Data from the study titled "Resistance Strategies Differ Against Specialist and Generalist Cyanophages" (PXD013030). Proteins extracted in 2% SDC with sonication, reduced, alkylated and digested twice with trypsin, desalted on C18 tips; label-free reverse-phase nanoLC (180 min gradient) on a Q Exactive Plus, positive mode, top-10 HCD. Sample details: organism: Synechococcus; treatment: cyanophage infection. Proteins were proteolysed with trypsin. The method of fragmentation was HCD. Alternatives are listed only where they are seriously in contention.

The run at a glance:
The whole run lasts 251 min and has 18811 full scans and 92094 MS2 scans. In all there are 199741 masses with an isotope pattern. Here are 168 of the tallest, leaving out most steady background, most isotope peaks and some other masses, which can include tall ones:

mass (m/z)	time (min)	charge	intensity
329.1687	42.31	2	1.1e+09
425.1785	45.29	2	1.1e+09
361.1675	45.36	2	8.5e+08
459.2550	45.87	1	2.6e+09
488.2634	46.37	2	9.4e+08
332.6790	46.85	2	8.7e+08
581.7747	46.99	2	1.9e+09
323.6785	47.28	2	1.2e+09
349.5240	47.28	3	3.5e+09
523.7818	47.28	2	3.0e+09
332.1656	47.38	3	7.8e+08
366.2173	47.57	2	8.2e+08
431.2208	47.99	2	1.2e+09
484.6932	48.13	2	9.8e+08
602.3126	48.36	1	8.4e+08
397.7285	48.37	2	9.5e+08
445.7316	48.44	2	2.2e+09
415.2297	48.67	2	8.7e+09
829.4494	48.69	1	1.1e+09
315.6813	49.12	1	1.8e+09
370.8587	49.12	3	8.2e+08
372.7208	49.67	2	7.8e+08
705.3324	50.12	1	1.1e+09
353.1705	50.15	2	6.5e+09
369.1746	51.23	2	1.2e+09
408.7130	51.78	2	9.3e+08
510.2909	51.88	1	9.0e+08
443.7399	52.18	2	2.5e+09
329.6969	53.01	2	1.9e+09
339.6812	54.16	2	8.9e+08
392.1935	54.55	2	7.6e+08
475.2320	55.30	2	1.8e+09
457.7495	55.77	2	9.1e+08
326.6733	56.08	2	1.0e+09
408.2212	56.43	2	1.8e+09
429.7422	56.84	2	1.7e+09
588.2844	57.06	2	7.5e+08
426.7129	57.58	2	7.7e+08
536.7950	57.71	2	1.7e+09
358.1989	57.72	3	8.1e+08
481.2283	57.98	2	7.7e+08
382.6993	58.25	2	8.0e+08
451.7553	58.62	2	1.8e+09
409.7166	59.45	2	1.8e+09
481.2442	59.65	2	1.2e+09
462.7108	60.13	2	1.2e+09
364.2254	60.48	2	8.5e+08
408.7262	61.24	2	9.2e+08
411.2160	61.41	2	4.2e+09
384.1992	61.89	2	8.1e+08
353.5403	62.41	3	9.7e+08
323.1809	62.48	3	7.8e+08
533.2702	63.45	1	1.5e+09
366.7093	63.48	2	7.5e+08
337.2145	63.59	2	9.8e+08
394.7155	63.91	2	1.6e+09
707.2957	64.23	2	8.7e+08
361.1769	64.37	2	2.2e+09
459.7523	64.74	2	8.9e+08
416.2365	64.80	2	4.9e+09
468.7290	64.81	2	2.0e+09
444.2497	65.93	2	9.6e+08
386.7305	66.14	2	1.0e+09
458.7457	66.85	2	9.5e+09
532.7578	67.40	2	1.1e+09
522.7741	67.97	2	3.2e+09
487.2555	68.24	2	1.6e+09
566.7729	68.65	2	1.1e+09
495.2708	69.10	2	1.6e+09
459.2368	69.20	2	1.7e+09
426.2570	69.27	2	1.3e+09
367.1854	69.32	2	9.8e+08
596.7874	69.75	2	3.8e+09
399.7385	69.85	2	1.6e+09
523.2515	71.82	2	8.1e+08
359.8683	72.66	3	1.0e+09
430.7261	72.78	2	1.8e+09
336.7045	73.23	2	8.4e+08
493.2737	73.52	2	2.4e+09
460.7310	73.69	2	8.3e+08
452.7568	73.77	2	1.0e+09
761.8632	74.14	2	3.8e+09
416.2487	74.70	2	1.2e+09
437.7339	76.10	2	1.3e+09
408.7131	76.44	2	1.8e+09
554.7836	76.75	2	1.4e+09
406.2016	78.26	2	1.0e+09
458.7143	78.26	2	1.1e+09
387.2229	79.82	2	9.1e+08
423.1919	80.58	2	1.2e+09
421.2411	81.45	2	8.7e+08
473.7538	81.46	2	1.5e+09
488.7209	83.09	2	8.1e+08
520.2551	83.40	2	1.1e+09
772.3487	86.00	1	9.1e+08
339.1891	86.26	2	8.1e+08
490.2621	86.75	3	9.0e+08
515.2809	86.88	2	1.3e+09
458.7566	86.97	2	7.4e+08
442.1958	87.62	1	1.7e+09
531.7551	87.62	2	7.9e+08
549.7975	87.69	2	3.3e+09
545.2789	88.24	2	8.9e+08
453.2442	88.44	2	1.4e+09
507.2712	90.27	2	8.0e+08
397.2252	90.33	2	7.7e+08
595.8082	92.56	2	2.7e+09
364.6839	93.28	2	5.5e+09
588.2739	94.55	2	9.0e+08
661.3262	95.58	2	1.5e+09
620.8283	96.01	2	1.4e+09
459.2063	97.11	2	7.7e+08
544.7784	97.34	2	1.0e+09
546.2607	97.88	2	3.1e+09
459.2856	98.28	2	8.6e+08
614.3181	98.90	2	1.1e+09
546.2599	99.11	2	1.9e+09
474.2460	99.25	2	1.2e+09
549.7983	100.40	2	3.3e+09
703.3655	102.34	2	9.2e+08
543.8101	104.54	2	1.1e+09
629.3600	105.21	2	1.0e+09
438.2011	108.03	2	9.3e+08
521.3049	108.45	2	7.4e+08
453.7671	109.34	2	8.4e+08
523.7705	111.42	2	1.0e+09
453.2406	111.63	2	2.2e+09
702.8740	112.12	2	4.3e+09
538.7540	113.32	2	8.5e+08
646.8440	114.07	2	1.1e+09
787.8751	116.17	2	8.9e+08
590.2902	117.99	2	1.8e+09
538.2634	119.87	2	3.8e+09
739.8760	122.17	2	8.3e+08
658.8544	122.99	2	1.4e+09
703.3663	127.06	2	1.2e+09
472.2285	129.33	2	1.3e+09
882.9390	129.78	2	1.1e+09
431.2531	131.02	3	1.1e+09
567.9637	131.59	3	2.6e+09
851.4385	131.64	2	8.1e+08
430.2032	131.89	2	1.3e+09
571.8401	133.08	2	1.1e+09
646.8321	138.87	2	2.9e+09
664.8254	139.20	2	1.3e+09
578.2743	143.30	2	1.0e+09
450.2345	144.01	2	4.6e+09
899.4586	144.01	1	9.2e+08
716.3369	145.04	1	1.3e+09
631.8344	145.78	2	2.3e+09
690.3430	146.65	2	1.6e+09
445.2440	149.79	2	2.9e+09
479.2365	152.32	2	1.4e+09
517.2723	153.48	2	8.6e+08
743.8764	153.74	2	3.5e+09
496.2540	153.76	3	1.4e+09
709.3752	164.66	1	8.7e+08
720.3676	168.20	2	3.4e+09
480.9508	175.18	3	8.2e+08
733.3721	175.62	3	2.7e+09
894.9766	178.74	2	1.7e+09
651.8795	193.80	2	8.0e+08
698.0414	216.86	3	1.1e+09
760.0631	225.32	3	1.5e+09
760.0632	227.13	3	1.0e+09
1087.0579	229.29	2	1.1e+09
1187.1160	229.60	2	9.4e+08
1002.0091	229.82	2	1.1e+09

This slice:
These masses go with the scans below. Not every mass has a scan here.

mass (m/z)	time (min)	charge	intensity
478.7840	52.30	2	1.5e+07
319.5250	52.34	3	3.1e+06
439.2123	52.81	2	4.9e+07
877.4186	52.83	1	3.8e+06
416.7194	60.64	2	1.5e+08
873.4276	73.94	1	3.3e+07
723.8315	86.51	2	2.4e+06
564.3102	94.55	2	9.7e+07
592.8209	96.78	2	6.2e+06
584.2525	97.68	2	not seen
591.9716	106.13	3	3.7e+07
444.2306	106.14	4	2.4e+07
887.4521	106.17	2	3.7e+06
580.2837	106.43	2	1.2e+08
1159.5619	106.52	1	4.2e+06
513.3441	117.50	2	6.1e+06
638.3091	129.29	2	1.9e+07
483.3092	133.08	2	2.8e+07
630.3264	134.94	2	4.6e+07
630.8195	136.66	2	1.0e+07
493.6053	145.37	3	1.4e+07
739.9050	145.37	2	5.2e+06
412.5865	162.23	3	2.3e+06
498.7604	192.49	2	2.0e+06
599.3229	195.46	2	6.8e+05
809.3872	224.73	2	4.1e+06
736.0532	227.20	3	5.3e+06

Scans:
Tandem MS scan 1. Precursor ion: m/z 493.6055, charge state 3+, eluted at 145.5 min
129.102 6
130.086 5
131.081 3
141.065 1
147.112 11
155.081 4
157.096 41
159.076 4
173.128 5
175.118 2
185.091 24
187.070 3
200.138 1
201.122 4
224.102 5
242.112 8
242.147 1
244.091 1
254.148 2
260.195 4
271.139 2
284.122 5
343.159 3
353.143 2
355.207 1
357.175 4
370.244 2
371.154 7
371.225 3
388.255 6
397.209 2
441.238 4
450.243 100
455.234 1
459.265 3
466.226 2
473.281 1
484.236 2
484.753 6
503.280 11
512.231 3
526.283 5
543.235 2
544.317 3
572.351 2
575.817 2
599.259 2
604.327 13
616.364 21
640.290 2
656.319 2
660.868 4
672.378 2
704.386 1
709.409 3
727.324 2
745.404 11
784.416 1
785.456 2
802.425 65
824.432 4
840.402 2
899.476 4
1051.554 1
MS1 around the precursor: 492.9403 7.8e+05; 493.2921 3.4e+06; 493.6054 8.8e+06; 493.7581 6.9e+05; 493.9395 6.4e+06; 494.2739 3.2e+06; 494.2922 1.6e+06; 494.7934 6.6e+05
Proposed peptide: ASLGVNIDHIANVR (high, 90%)
Assignments: 131.081 a2, 141.065 b2-H2O, 159.076 b2, 175.118 y1, 254.148 b3-H2O, 355.207 y6²⁺, 459.265 y4, 526.283 y9²⁺, 572.351 y5, 575.817 y10²⁺, 604.327 y11²⁺, 660.868 y12²⁺, 704.386 y13²⁺, 709.409 y6, 824.432 y7, 1051.554 y9

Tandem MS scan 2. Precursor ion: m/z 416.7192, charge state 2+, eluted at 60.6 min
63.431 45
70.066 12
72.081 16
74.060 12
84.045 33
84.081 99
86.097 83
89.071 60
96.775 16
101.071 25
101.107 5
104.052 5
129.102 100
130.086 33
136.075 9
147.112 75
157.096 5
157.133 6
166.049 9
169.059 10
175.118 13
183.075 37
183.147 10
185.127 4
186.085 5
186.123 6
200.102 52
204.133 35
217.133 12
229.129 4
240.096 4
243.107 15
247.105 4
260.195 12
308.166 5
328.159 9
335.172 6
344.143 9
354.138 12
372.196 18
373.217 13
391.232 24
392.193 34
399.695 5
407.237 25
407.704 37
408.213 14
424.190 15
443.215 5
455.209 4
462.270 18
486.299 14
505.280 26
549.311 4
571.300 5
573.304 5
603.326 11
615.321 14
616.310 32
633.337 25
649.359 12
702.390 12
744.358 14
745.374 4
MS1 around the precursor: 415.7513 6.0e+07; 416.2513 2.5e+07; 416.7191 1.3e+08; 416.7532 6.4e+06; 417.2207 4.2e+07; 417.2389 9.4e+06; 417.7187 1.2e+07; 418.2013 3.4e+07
Proposed peptide: AQQLGMGK (very high, 99%)
Assignments: 84.045 imm Q-NH3, 84.081 imm K-NH3, 86.097 imm L/I, 101.071 imm Q, 101.107 imm K, 104.052 imm M, 129.102 y1-H2O, 130.086 y1-NH3, 147.112 y1, 183.075 b2-NH3, 186.123 y2-H2O, 200.102 b2, 204.133 y2, 328.159 b3, 335.172 y3, 392.193 y4, 408.213 p-NH3²⁺, 505.280 y5, 616.310 y6-NH3, 633.337 y6, 744.358 y7-NH3

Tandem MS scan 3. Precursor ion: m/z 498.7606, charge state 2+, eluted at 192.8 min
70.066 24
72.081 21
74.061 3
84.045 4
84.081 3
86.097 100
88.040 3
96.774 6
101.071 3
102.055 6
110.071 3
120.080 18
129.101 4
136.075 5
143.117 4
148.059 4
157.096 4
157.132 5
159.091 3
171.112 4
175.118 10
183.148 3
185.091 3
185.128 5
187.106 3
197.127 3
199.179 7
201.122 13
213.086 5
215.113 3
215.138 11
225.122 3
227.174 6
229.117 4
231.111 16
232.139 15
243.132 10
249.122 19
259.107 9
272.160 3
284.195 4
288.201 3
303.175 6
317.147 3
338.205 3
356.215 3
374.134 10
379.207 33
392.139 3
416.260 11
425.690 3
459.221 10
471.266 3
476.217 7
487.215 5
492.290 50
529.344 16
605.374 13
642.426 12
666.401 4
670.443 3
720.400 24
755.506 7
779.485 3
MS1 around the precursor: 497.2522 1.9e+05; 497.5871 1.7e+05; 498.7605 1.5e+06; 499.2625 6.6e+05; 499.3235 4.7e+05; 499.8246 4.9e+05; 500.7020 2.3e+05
Proposed peptide: EFDILFGR (moderate, 80%) / EFDIIFGR (very low, 15%)
Assignments, taking the likeliest candidate: 84.045 imm E-H2O, 86.097 imm L/I, 88.040 imm D, 102.055 a1, 120.080 imm F, 175.118 y1, 199.179 IL-CO internal, 201.122 DI-CO internal, 215.113 y2-NH3, 227.174 IL internal, 229.117 DI internal, 232.139 y2, 249.122 a2, 259.107 b2-H2O, 374.134 b3-H2O, 379.207 y3, 392.139 b3, 487.215 b4-H2O, 492.290 y4, 605.374 y5, 720.400 y6

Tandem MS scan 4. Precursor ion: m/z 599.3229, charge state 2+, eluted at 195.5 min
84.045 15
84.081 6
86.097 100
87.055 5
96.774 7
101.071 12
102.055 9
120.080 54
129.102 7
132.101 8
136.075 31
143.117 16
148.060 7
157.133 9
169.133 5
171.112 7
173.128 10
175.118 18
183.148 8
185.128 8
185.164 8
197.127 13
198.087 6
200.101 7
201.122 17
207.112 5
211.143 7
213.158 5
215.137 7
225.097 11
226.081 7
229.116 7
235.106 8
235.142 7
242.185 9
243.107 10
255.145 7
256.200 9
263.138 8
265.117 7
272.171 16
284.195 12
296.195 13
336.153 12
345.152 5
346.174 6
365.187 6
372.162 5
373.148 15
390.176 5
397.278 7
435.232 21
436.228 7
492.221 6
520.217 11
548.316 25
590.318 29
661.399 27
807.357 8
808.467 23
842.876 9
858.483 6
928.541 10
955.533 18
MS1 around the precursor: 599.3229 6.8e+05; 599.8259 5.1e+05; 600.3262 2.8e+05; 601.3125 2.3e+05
Proposed peptide: QNFFLLYPR (very high, 99%)
Assignments: 84.045 imm Q-NH3, 86.097 imm L/I, 87.055 imm N, 101.071 a1, 120.080 imm F, 136.075 imm Y, 175.118 y1, 225.097 b2-H2O, 226.081 b2-NH3, 243.107 b2, 255.145 y2-NH3, 272.171 y2, 372.162 b3-H2O, 373.148 b3-NH3, 390.176 b3, 435.232 y3, 520.217 b4-NH3, 548.316 y4, 590.318 p-H2O²⁺, 661.399 y5, 808.467 y6, 955.533 y7

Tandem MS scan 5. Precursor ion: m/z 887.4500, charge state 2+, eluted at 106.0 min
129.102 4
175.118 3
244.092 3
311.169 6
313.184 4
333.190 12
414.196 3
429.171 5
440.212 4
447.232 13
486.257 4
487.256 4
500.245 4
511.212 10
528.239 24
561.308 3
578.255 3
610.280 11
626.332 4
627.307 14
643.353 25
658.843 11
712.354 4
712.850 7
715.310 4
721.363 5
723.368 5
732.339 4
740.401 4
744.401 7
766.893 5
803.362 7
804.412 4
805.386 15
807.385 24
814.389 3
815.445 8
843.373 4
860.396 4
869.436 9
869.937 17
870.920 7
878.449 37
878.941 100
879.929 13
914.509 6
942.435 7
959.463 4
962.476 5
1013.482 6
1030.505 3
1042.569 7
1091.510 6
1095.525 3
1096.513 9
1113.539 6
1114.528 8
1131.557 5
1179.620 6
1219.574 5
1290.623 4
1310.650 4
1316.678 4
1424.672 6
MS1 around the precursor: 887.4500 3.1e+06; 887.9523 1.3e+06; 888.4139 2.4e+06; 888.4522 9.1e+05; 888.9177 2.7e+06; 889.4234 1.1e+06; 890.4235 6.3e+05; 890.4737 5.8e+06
Proposed peptide: QLTDHHQVATPVNWK (very high, 99%)
Assignments: 129.102 y1-H2O, 311.169 PVN internal, 333.190 y2, 440.212 b4-H2O, 447.232 y3, 578.255 b5-NH3, 626.332 y5-NH3, 643.353 y5, 658.843 y11²⁺, 712.354 b13-H2O²⁺, 712.850 b13-NH3²⁺, 715.310 b6-NH3, 721.363 b13²⁺, 732.339 b6, 744.401 y6, 805.386 b14-H2O²⁺, 814.389 b14²⁺, 815.445 y7, 843.373 b7-NH3, 860.396 b7, 878.449 p-H2O²⁺, 878.941 p-NH3²⁺, 914.509 y8, 942.435 b8-NH3, 959.463 b8, 1013.482 b9-NH3, 1030.505 b9, 1042.569 y9, 1113.539 b10-H2O, 1114.528 b10-NH3, 1131.557 b10, 1179.620 y10, 1310.650 b12-NH3, 1316.678 y11, 1424.672 b13-NH3

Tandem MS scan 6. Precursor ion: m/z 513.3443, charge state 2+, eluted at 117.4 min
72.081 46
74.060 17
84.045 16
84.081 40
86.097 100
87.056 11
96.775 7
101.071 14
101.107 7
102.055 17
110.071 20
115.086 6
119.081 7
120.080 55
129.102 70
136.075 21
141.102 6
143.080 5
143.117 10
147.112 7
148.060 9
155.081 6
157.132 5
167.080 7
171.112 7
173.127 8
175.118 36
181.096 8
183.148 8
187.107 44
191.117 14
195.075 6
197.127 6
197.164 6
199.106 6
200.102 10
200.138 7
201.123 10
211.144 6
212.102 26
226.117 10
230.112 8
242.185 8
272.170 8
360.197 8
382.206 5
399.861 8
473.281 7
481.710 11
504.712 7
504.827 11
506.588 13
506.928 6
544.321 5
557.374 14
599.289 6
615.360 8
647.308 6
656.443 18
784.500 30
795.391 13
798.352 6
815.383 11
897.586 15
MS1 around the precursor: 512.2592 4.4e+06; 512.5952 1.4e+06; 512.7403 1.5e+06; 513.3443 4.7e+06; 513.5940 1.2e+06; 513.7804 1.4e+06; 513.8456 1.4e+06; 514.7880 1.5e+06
Proposed peptide: KLQVAVLVR (very high, 99%)
Assignments: 72.081 imm V, 84.045 imm Q-NH3, 84.081 imm K-NH3, 86.097 imm L/I, 101.071 imm Q, 101.107 a1, 175.118 y1, 242.185 b2, 504.827 p-NH3²⁺, 557.374 y5, 656.443 y6, 784.500 y7, 897.586 y8

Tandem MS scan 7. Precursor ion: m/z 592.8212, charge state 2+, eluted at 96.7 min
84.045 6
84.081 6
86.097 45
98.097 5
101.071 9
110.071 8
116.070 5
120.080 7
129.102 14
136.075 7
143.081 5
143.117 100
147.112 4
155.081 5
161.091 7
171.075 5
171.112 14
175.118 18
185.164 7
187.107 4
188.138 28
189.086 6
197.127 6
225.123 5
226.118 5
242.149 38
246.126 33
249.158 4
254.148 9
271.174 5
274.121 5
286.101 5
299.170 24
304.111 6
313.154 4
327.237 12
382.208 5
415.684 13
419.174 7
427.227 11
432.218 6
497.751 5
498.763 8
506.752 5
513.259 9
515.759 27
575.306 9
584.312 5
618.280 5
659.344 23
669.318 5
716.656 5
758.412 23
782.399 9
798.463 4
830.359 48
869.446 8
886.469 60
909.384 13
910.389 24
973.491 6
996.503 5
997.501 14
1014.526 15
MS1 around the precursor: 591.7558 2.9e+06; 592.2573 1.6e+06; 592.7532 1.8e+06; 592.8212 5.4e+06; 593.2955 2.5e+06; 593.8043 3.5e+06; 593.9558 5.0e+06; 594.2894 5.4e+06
Proposed peptide: (+57.02)-LQQVNLQER (high, 85%)
Assignments: 84.045 imm E-H2O, 86.097 imm L/I, 101.071 imm Q, 143.117 a1, 171.112 b1, 175.118 y1, 242.149 LQ internal, 271.174 a2, 299.170 b2, 427.227 b3, 432.218 y3, 498.763 y8-H2O²⁺, 584.312 p-NH3²⁺, 659.344 y5, 758.412 y6, 869.446 y7-NH3, 886.469 y7, 997.501 y8-NH3, 1014.526 y8

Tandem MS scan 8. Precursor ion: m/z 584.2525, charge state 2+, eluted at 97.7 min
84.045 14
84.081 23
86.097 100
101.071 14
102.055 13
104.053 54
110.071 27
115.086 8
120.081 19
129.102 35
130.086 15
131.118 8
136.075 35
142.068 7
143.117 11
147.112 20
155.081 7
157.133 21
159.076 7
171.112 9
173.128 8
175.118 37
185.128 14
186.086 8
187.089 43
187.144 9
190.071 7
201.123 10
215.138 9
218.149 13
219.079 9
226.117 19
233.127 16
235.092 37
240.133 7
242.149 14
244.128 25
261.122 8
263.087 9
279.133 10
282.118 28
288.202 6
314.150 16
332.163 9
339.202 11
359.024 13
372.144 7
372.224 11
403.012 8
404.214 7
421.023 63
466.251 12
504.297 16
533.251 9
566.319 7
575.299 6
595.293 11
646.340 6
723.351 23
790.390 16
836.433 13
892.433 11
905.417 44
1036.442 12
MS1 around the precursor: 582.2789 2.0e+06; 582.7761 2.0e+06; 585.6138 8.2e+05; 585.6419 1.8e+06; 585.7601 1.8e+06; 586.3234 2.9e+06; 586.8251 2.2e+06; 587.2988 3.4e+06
Proposed peptide: MMDGSLEADAK (very high, 99%)
Assignments: 84.045 imm E-H2O, 84.081 imm K-NH3, 86.097 imm L/I, 102.055 imm E, 104.053 imm M, 129.102 y1-H2O, 130.086 y1-NH3, 147.112 y1, 201.123 y2-NH3, 218.149 y2, 235.092 a2, 263.087 b2, 404.214 y4, 533.251 y5, 646.340 y6, 790.390 y8, 905.417 y9

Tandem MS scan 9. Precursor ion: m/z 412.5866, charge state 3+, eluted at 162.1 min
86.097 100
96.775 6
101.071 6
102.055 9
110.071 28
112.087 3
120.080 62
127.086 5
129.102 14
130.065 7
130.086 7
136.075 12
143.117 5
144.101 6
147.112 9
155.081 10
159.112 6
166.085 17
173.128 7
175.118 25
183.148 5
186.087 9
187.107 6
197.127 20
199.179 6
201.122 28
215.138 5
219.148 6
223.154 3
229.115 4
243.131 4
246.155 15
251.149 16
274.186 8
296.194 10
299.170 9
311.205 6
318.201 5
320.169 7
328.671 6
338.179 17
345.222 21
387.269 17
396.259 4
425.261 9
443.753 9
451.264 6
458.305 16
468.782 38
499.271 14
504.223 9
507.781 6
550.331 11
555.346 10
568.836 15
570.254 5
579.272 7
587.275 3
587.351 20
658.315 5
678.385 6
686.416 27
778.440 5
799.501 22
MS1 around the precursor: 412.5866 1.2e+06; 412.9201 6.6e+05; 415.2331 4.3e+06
Proposed peptide: VSIHLVELVAR (very high, 99%)
Assignments: 86.097 imm L/I, 102.055 imm E, 110.071 imm H, 112.087 imm R-NH3, 159.112 a2, 173.128 SI-CO internal, 175.118 y1, 187.107 b2, 201.122 SI internal, 215.138 EL-CO internal, 223.154 IH-CO internal, 229.115 VE internal, 243.131 EL internal, 246.155 y2, 251.149 IH internal, 320.169 SIH-H2O internal, 338.179 SIH internal, 345.222 y3, 451.264 SIHL internal, 458.305 y4, 468.782 y8²⁺, 550.331 b5, 568.836 y10²⁺, 587.351 y5, 686.416 y6, 778.440 b7, 799.501 y7

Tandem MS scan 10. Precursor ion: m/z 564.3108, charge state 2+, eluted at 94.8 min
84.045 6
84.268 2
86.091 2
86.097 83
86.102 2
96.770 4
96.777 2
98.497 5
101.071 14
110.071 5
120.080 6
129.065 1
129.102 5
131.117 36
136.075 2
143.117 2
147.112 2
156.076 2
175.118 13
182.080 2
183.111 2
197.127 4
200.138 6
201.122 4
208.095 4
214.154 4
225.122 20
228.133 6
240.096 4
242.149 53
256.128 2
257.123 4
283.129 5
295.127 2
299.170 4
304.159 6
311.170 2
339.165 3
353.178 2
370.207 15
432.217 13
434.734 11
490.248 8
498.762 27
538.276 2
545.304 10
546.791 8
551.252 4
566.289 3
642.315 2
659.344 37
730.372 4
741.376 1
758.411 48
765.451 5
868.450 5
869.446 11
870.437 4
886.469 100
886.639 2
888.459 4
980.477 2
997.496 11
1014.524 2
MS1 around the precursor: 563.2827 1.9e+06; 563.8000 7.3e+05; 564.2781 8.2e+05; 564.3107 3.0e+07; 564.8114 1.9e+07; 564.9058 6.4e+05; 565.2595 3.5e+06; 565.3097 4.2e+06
Compared with scan 7, the neutral mass is about 57.02 Da lighter. Recurring here: that scan's y1, y3, y5, y6, y7 and y8. Shifted by that mass: that scan's b2 to 242.149, b3 to 370.207.
Proposed peptide: LQQVNLQER (very high, 99%)
Assignments: 84.045 imm E-H2O, 86.097 imm L/I, 101.071 imm Q, 175.118 y1, 200.138 QV-CO internal, 214.154 a2, 225.122 b2-NH3, 228.133 QV internal, 242.149 b2, 257.123 QQ internal, 304.159 y2, 353.178 b3-NH3, 370.207 b3, 432.217 y3, 434.734 y7-H2O²⁺, 498.762 y8-H2O²⁺, 545.304 y4, 566.289 b5-NH3, 642.315 y5-NH3, 659.344 y5, 758.411 y6, 869.446 y7-NH3, 886.469 y7, 997.496 y8-NH3, 1014.524 y8

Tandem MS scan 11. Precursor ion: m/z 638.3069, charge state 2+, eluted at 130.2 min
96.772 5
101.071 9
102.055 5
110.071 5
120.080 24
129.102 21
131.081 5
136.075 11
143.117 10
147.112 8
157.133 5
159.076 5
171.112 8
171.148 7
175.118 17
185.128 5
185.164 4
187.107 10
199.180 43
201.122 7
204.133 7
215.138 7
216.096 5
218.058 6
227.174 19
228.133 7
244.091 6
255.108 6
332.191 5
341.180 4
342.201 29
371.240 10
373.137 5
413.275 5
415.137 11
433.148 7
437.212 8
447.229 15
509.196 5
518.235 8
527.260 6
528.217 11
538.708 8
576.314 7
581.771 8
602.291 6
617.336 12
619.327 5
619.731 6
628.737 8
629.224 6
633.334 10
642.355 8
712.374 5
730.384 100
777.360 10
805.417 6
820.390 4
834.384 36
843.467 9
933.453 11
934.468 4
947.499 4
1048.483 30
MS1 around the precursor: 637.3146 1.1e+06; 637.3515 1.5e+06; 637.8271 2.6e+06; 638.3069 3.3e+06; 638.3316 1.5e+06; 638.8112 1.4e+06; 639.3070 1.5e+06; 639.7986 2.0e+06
Proposed peptide: GGTGC(+57.02)IPGPFGAGK (very high, 99%)
Assignments: 120.080 imm F, 129.102 y1-H2O, 147.112 y1, 187.107 y2-NH3, 204.133 y2, 216.096 b3, 255.108 b4-H2O, 332.191 y4, 415.137 b5-H2O, 433.148 b5, 527.260 PGPFGA internal, 528.217 b6-H2O, 576.314 y6, 633.334 y7, 730.384 y8, 843.467 y9

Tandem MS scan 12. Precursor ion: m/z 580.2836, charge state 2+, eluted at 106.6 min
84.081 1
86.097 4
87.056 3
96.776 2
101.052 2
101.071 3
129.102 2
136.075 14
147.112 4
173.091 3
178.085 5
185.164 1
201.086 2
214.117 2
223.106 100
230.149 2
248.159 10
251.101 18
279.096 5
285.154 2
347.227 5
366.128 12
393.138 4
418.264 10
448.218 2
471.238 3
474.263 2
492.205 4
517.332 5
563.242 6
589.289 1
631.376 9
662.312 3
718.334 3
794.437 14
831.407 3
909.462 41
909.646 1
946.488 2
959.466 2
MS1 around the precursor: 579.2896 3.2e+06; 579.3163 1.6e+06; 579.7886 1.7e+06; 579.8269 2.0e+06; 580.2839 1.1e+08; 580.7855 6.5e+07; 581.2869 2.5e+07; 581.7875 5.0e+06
Proposed peptide: SYDYNVAVTK (very high, 99%)
Assignments: 84.081 imm K-NH3, 87.056 imm N, 129.102 y1-H2O, 136.075 imm Y, 147.112 y1, 214.117 NV internal, 223.106 a2, 230.149 y2-H2O, 248.159 y2, 251.101 b2, 279.096 YD internal, 285.154 NVA internal, 347.227 y3, 366.128 b3, 393.138 DYN internal, 418.264 y4, 448.218 YNVA internal, 492.205 DYNV internal, 517.332 y5, 631.376 y6, 794.437 y7, 909.462 y8

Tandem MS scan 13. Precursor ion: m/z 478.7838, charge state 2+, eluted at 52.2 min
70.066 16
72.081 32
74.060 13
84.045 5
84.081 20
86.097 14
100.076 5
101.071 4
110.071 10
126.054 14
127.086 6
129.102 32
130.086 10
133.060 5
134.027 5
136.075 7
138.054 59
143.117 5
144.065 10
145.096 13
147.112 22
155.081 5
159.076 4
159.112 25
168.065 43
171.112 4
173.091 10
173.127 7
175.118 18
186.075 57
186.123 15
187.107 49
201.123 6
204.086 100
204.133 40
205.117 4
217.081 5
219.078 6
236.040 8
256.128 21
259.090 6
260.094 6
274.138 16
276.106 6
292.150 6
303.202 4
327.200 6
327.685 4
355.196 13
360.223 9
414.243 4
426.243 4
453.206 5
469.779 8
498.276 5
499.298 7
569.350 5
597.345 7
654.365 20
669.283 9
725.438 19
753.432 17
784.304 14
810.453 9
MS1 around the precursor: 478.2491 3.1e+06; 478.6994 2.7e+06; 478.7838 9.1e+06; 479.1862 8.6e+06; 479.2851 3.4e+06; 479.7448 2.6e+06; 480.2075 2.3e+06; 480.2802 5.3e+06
Proposed peptide: RGQVGVGVGK (very high, 99%)
Assignments: 72.081 imm V, 84.045 imm Q-NH3, 84.081 imm K-NH3, 101.071 imm Q, 129.102 y1-H2O, 130.086 y1-NH3, 147.112 y1, 186.123 y2-H2O, 187.107 y2-NH3, 204.133 y2, 303.202 y3, 327.685 b7²⁺, 360.223 y4, 469.779 p-H2O²⁺, 498.276 b5, 569.350 a6, 597.345 b6, 654.365 b7, 725.438 a8, 753.432 b8, 810.453 b9

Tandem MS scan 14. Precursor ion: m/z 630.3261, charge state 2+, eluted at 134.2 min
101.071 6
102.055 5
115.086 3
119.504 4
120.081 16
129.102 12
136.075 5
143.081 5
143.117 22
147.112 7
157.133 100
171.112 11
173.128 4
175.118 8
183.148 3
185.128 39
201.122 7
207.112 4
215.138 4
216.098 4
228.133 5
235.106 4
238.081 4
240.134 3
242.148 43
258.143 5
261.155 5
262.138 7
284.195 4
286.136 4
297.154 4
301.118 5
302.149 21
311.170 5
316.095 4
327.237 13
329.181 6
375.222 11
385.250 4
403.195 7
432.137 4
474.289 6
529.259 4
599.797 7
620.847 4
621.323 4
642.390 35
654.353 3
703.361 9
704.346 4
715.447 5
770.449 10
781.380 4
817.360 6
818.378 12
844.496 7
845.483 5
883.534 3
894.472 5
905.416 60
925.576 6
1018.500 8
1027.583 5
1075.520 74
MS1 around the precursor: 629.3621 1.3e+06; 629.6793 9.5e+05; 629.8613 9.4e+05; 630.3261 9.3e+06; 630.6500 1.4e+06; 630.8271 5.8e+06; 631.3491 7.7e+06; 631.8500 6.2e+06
Proposed peptide: AIGLSDNDVLDK (very high, 99%)
Assignments: 129.102 y1-H2O, 143.117 IG-CO internal, 147.112 y1, 157.133 a2, 171.112 IG internal, 173.128 LS-CO internal, 185.128 b2, 201.122 LS internal, 240.134 GLS-H2O internal, 242.148 b3, 258.143 GLS internal, 262.138 y2, 284.195 IGL internal, 375.222 y3, 432.137 SDND internal, 474.289 y4, 529.259 y10-H2O²⁺, 621.323 p-H2O²⁺, 703.361 y6, 818.378 y7, 905.416 y8, 1018.500 y9, 1075.520 y10

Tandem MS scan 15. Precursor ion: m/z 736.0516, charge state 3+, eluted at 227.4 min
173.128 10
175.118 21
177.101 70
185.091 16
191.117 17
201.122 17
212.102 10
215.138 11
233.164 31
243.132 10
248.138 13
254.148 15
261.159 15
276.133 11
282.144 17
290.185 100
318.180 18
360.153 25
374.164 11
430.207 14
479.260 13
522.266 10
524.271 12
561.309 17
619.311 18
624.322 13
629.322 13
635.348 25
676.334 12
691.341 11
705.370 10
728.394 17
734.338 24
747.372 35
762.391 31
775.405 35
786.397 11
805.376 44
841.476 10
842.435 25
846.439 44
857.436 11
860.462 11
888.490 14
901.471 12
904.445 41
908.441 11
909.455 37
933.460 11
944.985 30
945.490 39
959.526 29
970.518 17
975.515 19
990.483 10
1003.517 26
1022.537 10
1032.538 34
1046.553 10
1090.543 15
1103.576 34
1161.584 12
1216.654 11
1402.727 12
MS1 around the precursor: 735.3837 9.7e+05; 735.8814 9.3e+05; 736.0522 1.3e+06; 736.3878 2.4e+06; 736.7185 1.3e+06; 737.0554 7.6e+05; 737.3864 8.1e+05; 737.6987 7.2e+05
Proposed peptide: VVPNYNVM(+15.99)GIAKAALEMN(+0.98)VR (very low, 25%)
Assignments: 175.118 y1, 762.391 y6, 904.445 y8, 909.455 b17²⁺, 933.460 b8, 990.483 b9, 1032.538 y9, 1103.576 b10, 1216.654 y11, 1402.727 y13-H2O

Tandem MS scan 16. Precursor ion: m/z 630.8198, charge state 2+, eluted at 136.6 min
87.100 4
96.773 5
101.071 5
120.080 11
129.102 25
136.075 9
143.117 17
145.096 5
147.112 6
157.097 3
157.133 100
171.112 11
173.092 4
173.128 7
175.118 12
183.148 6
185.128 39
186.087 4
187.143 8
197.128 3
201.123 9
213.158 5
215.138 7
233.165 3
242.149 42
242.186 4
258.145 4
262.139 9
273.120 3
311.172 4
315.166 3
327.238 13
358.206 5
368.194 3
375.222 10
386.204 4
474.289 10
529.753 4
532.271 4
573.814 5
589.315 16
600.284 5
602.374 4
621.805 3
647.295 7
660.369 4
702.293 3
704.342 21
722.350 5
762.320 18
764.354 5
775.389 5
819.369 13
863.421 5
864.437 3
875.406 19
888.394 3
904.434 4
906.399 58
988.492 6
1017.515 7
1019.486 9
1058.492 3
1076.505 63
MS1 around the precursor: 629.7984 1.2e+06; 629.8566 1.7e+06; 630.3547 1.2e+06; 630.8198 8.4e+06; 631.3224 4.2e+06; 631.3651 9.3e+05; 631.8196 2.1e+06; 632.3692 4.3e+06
Compared with scan 14, this peptide measures about 0.99 Da heavier. The peaks in common include scan 14's b2, b3, y1, y2, y3 and y4. Shifted by that mass: that scan's y6 to 704.342, y7 to 819.369, y8 to 906.399, y9 to 1019.486, y10 to 1076.505.
Proposed peptide: AIGLSDN(+0.98)DVLDK (very high, 99%)
Assignments: 129.102 y1-H2O, 143.117 IG-CO internal, 147.112 y1, 157.133 a2, 171.112 IG internal, 173.128 LS-CO internal, 185.128 b2, 201.123 LS internal, 213.158 VL internal, 242.149 b3, 258.145 GLS internal, 262.139 y2, 375.222 y3, 474.289 y4, 529.753 y10-H2O²⁺, 589.315 y5, 621.805 p-H2O²⁺, 704.342 y6, 819.369 y7, 888.394 y8-H2O, 906.399 y8, 1019.486 y9, 1058.492 y10-H2O, 1076.505 y10

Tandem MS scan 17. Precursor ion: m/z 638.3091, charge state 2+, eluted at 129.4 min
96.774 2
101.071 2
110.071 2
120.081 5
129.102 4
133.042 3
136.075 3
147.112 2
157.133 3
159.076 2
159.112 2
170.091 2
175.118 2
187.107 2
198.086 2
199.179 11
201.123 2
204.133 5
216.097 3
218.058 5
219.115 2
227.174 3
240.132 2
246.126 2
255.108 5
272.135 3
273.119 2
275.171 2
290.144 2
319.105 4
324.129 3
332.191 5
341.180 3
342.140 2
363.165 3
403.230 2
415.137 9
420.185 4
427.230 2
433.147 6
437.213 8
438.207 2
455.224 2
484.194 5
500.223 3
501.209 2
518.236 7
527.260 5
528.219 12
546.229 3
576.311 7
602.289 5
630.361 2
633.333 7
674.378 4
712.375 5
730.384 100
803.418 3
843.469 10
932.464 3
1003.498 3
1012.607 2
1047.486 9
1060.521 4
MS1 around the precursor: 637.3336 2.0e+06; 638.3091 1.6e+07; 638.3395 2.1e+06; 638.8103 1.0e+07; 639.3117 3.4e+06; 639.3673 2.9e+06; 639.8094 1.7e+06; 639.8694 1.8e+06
The same precursor as scan 11. Shared peaks include scan 11's b5, y1, y2, y4, y6, y7, y8 and y9.
Proposed peptide: GGTGC(+57.02)IPGPFGAGK (very high, 99%)
Assignments: 120.081 imm F, 129.102 y1-H2O, 133.042 imm C(cam), 147.112 y1, 159.076 GT internal, 187.107 y2-NH3, 198.086 b3-H2O, 204.133 y2, 216.097 b3, 218.058 GC(+57.02) internal, 255.108 b4-H2O, 273.119 b4, 275.171 y3, 319.105 TGC(+57.02) internal, 332.191 y4, 415.137 b5-H2O, 433.147 b5, 518.236 a6, 527.260 PGPFGA internal, 528.219 b6-H2O, 546.229 b6, 576.311 y6, 633.333 y7, 730.384 y8, 843.469 y9, 1003.498 y10, 1060.521 y11

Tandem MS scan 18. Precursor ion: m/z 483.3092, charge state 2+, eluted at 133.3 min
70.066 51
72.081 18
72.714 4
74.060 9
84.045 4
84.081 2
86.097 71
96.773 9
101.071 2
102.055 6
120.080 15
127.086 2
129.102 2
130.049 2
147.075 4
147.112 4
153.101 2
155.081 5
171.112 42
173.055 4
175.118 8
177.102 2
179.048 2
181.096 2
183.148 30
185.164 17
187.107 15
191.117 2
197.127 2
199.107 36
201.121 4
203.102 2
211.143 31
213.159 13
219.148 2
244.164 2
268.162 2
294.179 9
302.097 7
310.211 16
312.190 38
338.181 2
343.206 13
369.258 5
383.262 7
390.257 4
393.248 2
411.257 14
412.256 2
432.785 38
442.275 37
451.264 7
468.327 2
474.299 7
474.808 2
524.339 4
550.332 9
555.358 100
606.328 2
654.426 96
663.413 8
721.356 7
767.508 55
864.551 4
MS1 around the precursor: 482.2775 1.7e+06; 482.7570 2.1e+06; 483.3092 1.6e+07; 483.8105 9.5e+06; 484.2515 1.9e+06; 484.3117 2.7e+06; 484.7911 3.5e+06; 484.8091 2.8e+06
Proposed peptide: TPLVLVRPA (very high, 99%)
Assignments: 70.066 imm P, 72.081 imm V, 74.060 a1, 86.097 imm L/I, 171.112 a2, 181.096 b2-H2O, 183.148 PL-CO internal, 185.164 LV-CO internal, 187.107 y2, 199.107 b2, 211.143 PL internal, 213.159 LV internal, 294.179 b3-H2O, 310.211 PLV internal, 312.190 b3, 343.206 y3, 369.258 LVR internal, 383.262 a4, 390.257 b7²⁺, 393.248 b4-H2O, 411.257 b4, 432.785 y8²⁺, 442.275 y4, 468.327 VLVR internal, 474.299 p-H2O²⁺, 524.339 b5, 555.358 y5, 654.426 y6, 767.508 y7

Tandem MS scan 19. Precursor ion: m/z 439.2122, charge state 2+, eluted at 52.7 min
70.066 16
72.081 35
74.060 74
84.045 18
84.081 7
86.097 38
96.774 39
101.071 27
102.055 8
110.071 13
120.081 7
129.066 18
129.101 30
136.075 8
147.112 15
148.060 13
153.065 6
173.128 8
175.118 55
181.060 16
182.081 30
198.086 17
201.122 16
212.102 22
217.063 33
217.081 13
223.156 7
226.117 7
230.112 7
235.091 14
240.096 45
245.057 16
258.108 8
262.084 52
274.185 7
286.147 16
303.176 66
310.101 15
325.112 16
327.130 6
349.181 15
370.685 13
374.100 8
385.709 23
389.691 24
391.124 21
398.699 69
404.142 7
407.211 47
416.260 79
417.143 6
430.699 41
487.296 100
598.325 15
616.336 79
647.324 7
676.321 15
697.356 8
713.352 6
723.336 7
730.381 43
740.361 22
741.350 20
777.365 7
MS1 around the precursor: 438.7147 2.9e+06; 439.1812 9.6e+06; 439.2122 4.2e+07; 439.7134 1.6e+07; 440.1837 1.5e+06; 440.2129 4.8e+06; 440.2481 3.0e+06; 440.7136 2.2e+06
Proposed peptide: M(+15.99)NEALQR (very high, 99%)
Assignments: 84.045 imm E-H2O, 86.097 imm L/I, 101.071 imm Q, 102.055 imm E, 175.118 y1, 198.086 b2-CH4SO, 245.057 b2-NH3, 262.084 b2, 286.147 y2-NH3, 303.176 y2, 327.130 b3-CH4SO, 374.100 b3-NH3, 391.124 b3, 407.211 p-CH4SO²⁺, 416.260 y3, 430.699 p-NH3²⁺, 487.296 y4, 598.325 y5-H2O, 616.336 y5, 713.352 y6-NH3, 730.381 y6

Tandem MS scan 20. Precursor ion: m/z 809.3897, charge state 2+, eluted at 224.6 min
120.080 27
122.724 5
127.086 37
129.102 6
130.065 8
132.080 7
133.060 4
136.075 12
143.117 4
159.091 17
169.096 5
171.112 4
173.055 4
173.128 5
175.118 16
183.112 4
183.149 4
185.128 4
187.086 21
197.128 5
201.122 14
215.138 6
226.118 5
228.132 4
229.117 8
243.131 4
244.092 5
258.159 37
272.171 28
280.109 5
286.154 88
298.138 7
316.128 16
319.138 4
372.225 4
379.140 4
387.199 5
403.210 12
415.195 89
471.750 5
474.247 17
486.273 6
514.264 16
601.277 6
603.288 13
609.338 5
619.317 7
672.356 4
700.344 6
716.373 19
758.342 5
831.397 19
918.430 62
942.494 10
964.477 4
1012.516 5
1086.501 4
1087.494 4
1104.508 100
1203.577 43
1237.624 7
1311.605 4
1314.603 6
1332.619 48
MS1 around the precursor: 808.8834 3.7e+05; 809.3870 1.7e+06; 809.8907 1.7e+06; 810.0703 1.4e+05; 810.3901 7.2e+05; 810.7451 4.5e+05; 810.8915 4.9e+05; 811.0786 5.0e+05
Proposed peptide: VWEVWSDLEAMPR (very high, 99%)
Assignments: 159.091 imm W, 175.118 y1, 201.122 EV-CO internal, 215.138 LE-CO internal, 229.117 EV internal, 243.131 LE internal, 258.159 a2, 272.171 y2, 286.154 b2, 316.128 WE internal, 387.199 a3, 403.210 y3, 415.195 b3, 474.247 y4, 514.264 b4, 601.277 WEVW internal, 603.288 y5, 700.344 b5, 716.373 y6, 831.397 y7, 918.430 y8, 1086.501 y9-H2O, 1104.508 y9, 1203.577 y10, 1314.603 y11-H2O, 1332.619 y11

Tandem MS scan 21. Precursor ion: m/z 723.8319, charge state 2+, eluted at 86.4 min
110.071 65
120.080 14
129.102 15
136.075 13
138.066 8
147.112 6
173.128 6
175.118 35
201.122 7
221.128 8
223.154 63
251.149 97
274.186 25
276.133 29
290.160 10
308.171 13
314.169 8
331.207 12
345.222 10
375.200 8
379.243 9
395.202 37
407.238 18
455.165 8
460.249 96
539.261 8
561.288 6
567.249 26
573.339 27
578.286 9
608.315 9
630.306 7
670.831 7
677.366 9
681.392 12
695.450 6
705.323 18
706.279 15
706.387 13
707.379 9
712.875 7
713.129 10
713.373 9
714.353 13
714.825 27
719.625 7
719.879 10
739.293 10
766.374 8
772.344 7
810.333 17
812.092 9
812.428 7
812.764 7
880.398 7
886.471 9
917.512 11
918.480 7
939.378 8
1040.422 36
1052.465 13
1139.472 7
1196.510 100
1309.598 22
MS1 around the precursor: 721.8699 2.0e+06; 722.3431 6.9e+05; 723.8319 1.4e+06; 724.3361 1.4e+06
Proposed peptide: HLGVTEAGDGDYGR (very high, 99%)
Assignments: 110.071 imm H, 136.075 imm Y, 173.128 VT-CO internal, 175.118 y1, 201.122 VT internal, 223.154 a2, 251.149 b2, 290.160 b3-H2O, 308.171 b3, 379.243 a4, 395.202 y3, 407.238 b4, 567.249 y5, 714.825 p-H2O²⁺, 739.293 y7, 810.333 y8, 939.378 y9, 1040.422 y10, 1052.465 b11, 1196.510 y12, 1309.598 y13

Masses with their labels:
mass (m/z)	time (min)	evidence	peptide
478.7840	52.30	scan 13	RGQVGVGVGK
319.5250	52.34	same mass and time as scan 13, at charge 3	RGQVGVGVGK
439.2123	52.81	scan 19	M(+15.99)NEALQR
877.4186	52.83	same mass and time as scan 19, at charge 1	M(+15.99)NEALQR
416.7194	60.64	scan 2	AQQLGMGK
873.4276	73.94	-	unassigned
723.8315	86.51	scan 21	HLGVTEAGDGDYGR
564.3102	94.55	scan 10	LQQVNLQER
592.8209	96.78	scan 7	(+57.02)-LQQVNLQER
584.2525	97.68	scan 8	MMDGSLEADAK
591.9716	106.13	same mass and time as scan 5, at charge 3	QLTDHHQVATPVNWK
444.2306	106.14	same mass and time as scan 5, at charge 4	QLTDHHQVATPVNWK
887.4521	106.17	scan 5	QLTDHHQVATPVNWK
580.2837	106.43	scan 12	SYDYNVAVTK
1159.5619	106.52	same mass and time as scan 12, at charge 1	SYDYNVAVTK
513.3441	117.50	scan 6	KLQVAVLVR
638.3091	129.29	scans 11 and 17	GGTGC(+57.02)IPGPFGAGK
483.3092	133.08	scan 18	TPLVLVRPA
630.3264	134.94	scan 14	AIGLSDNDVLDK
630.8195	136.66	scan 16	AIGLSDN(+0.98)DVLDK
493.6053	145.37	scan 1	ASLGVNIDHIANVR
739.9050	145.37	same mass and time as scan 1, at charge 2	ASLGVNIDHIANVR
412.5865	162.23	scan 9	VSIHLVELVAR
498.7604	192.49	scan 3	EFDILFGR (I or L uncertain)
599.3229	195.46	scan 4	QNFFLLYPR
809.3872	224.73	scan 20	VWEVWSDLEAMPR
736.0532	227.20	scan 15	VVPNYNVM(+15.99)GIAKAALEMN(+0.98)VR (only a guess)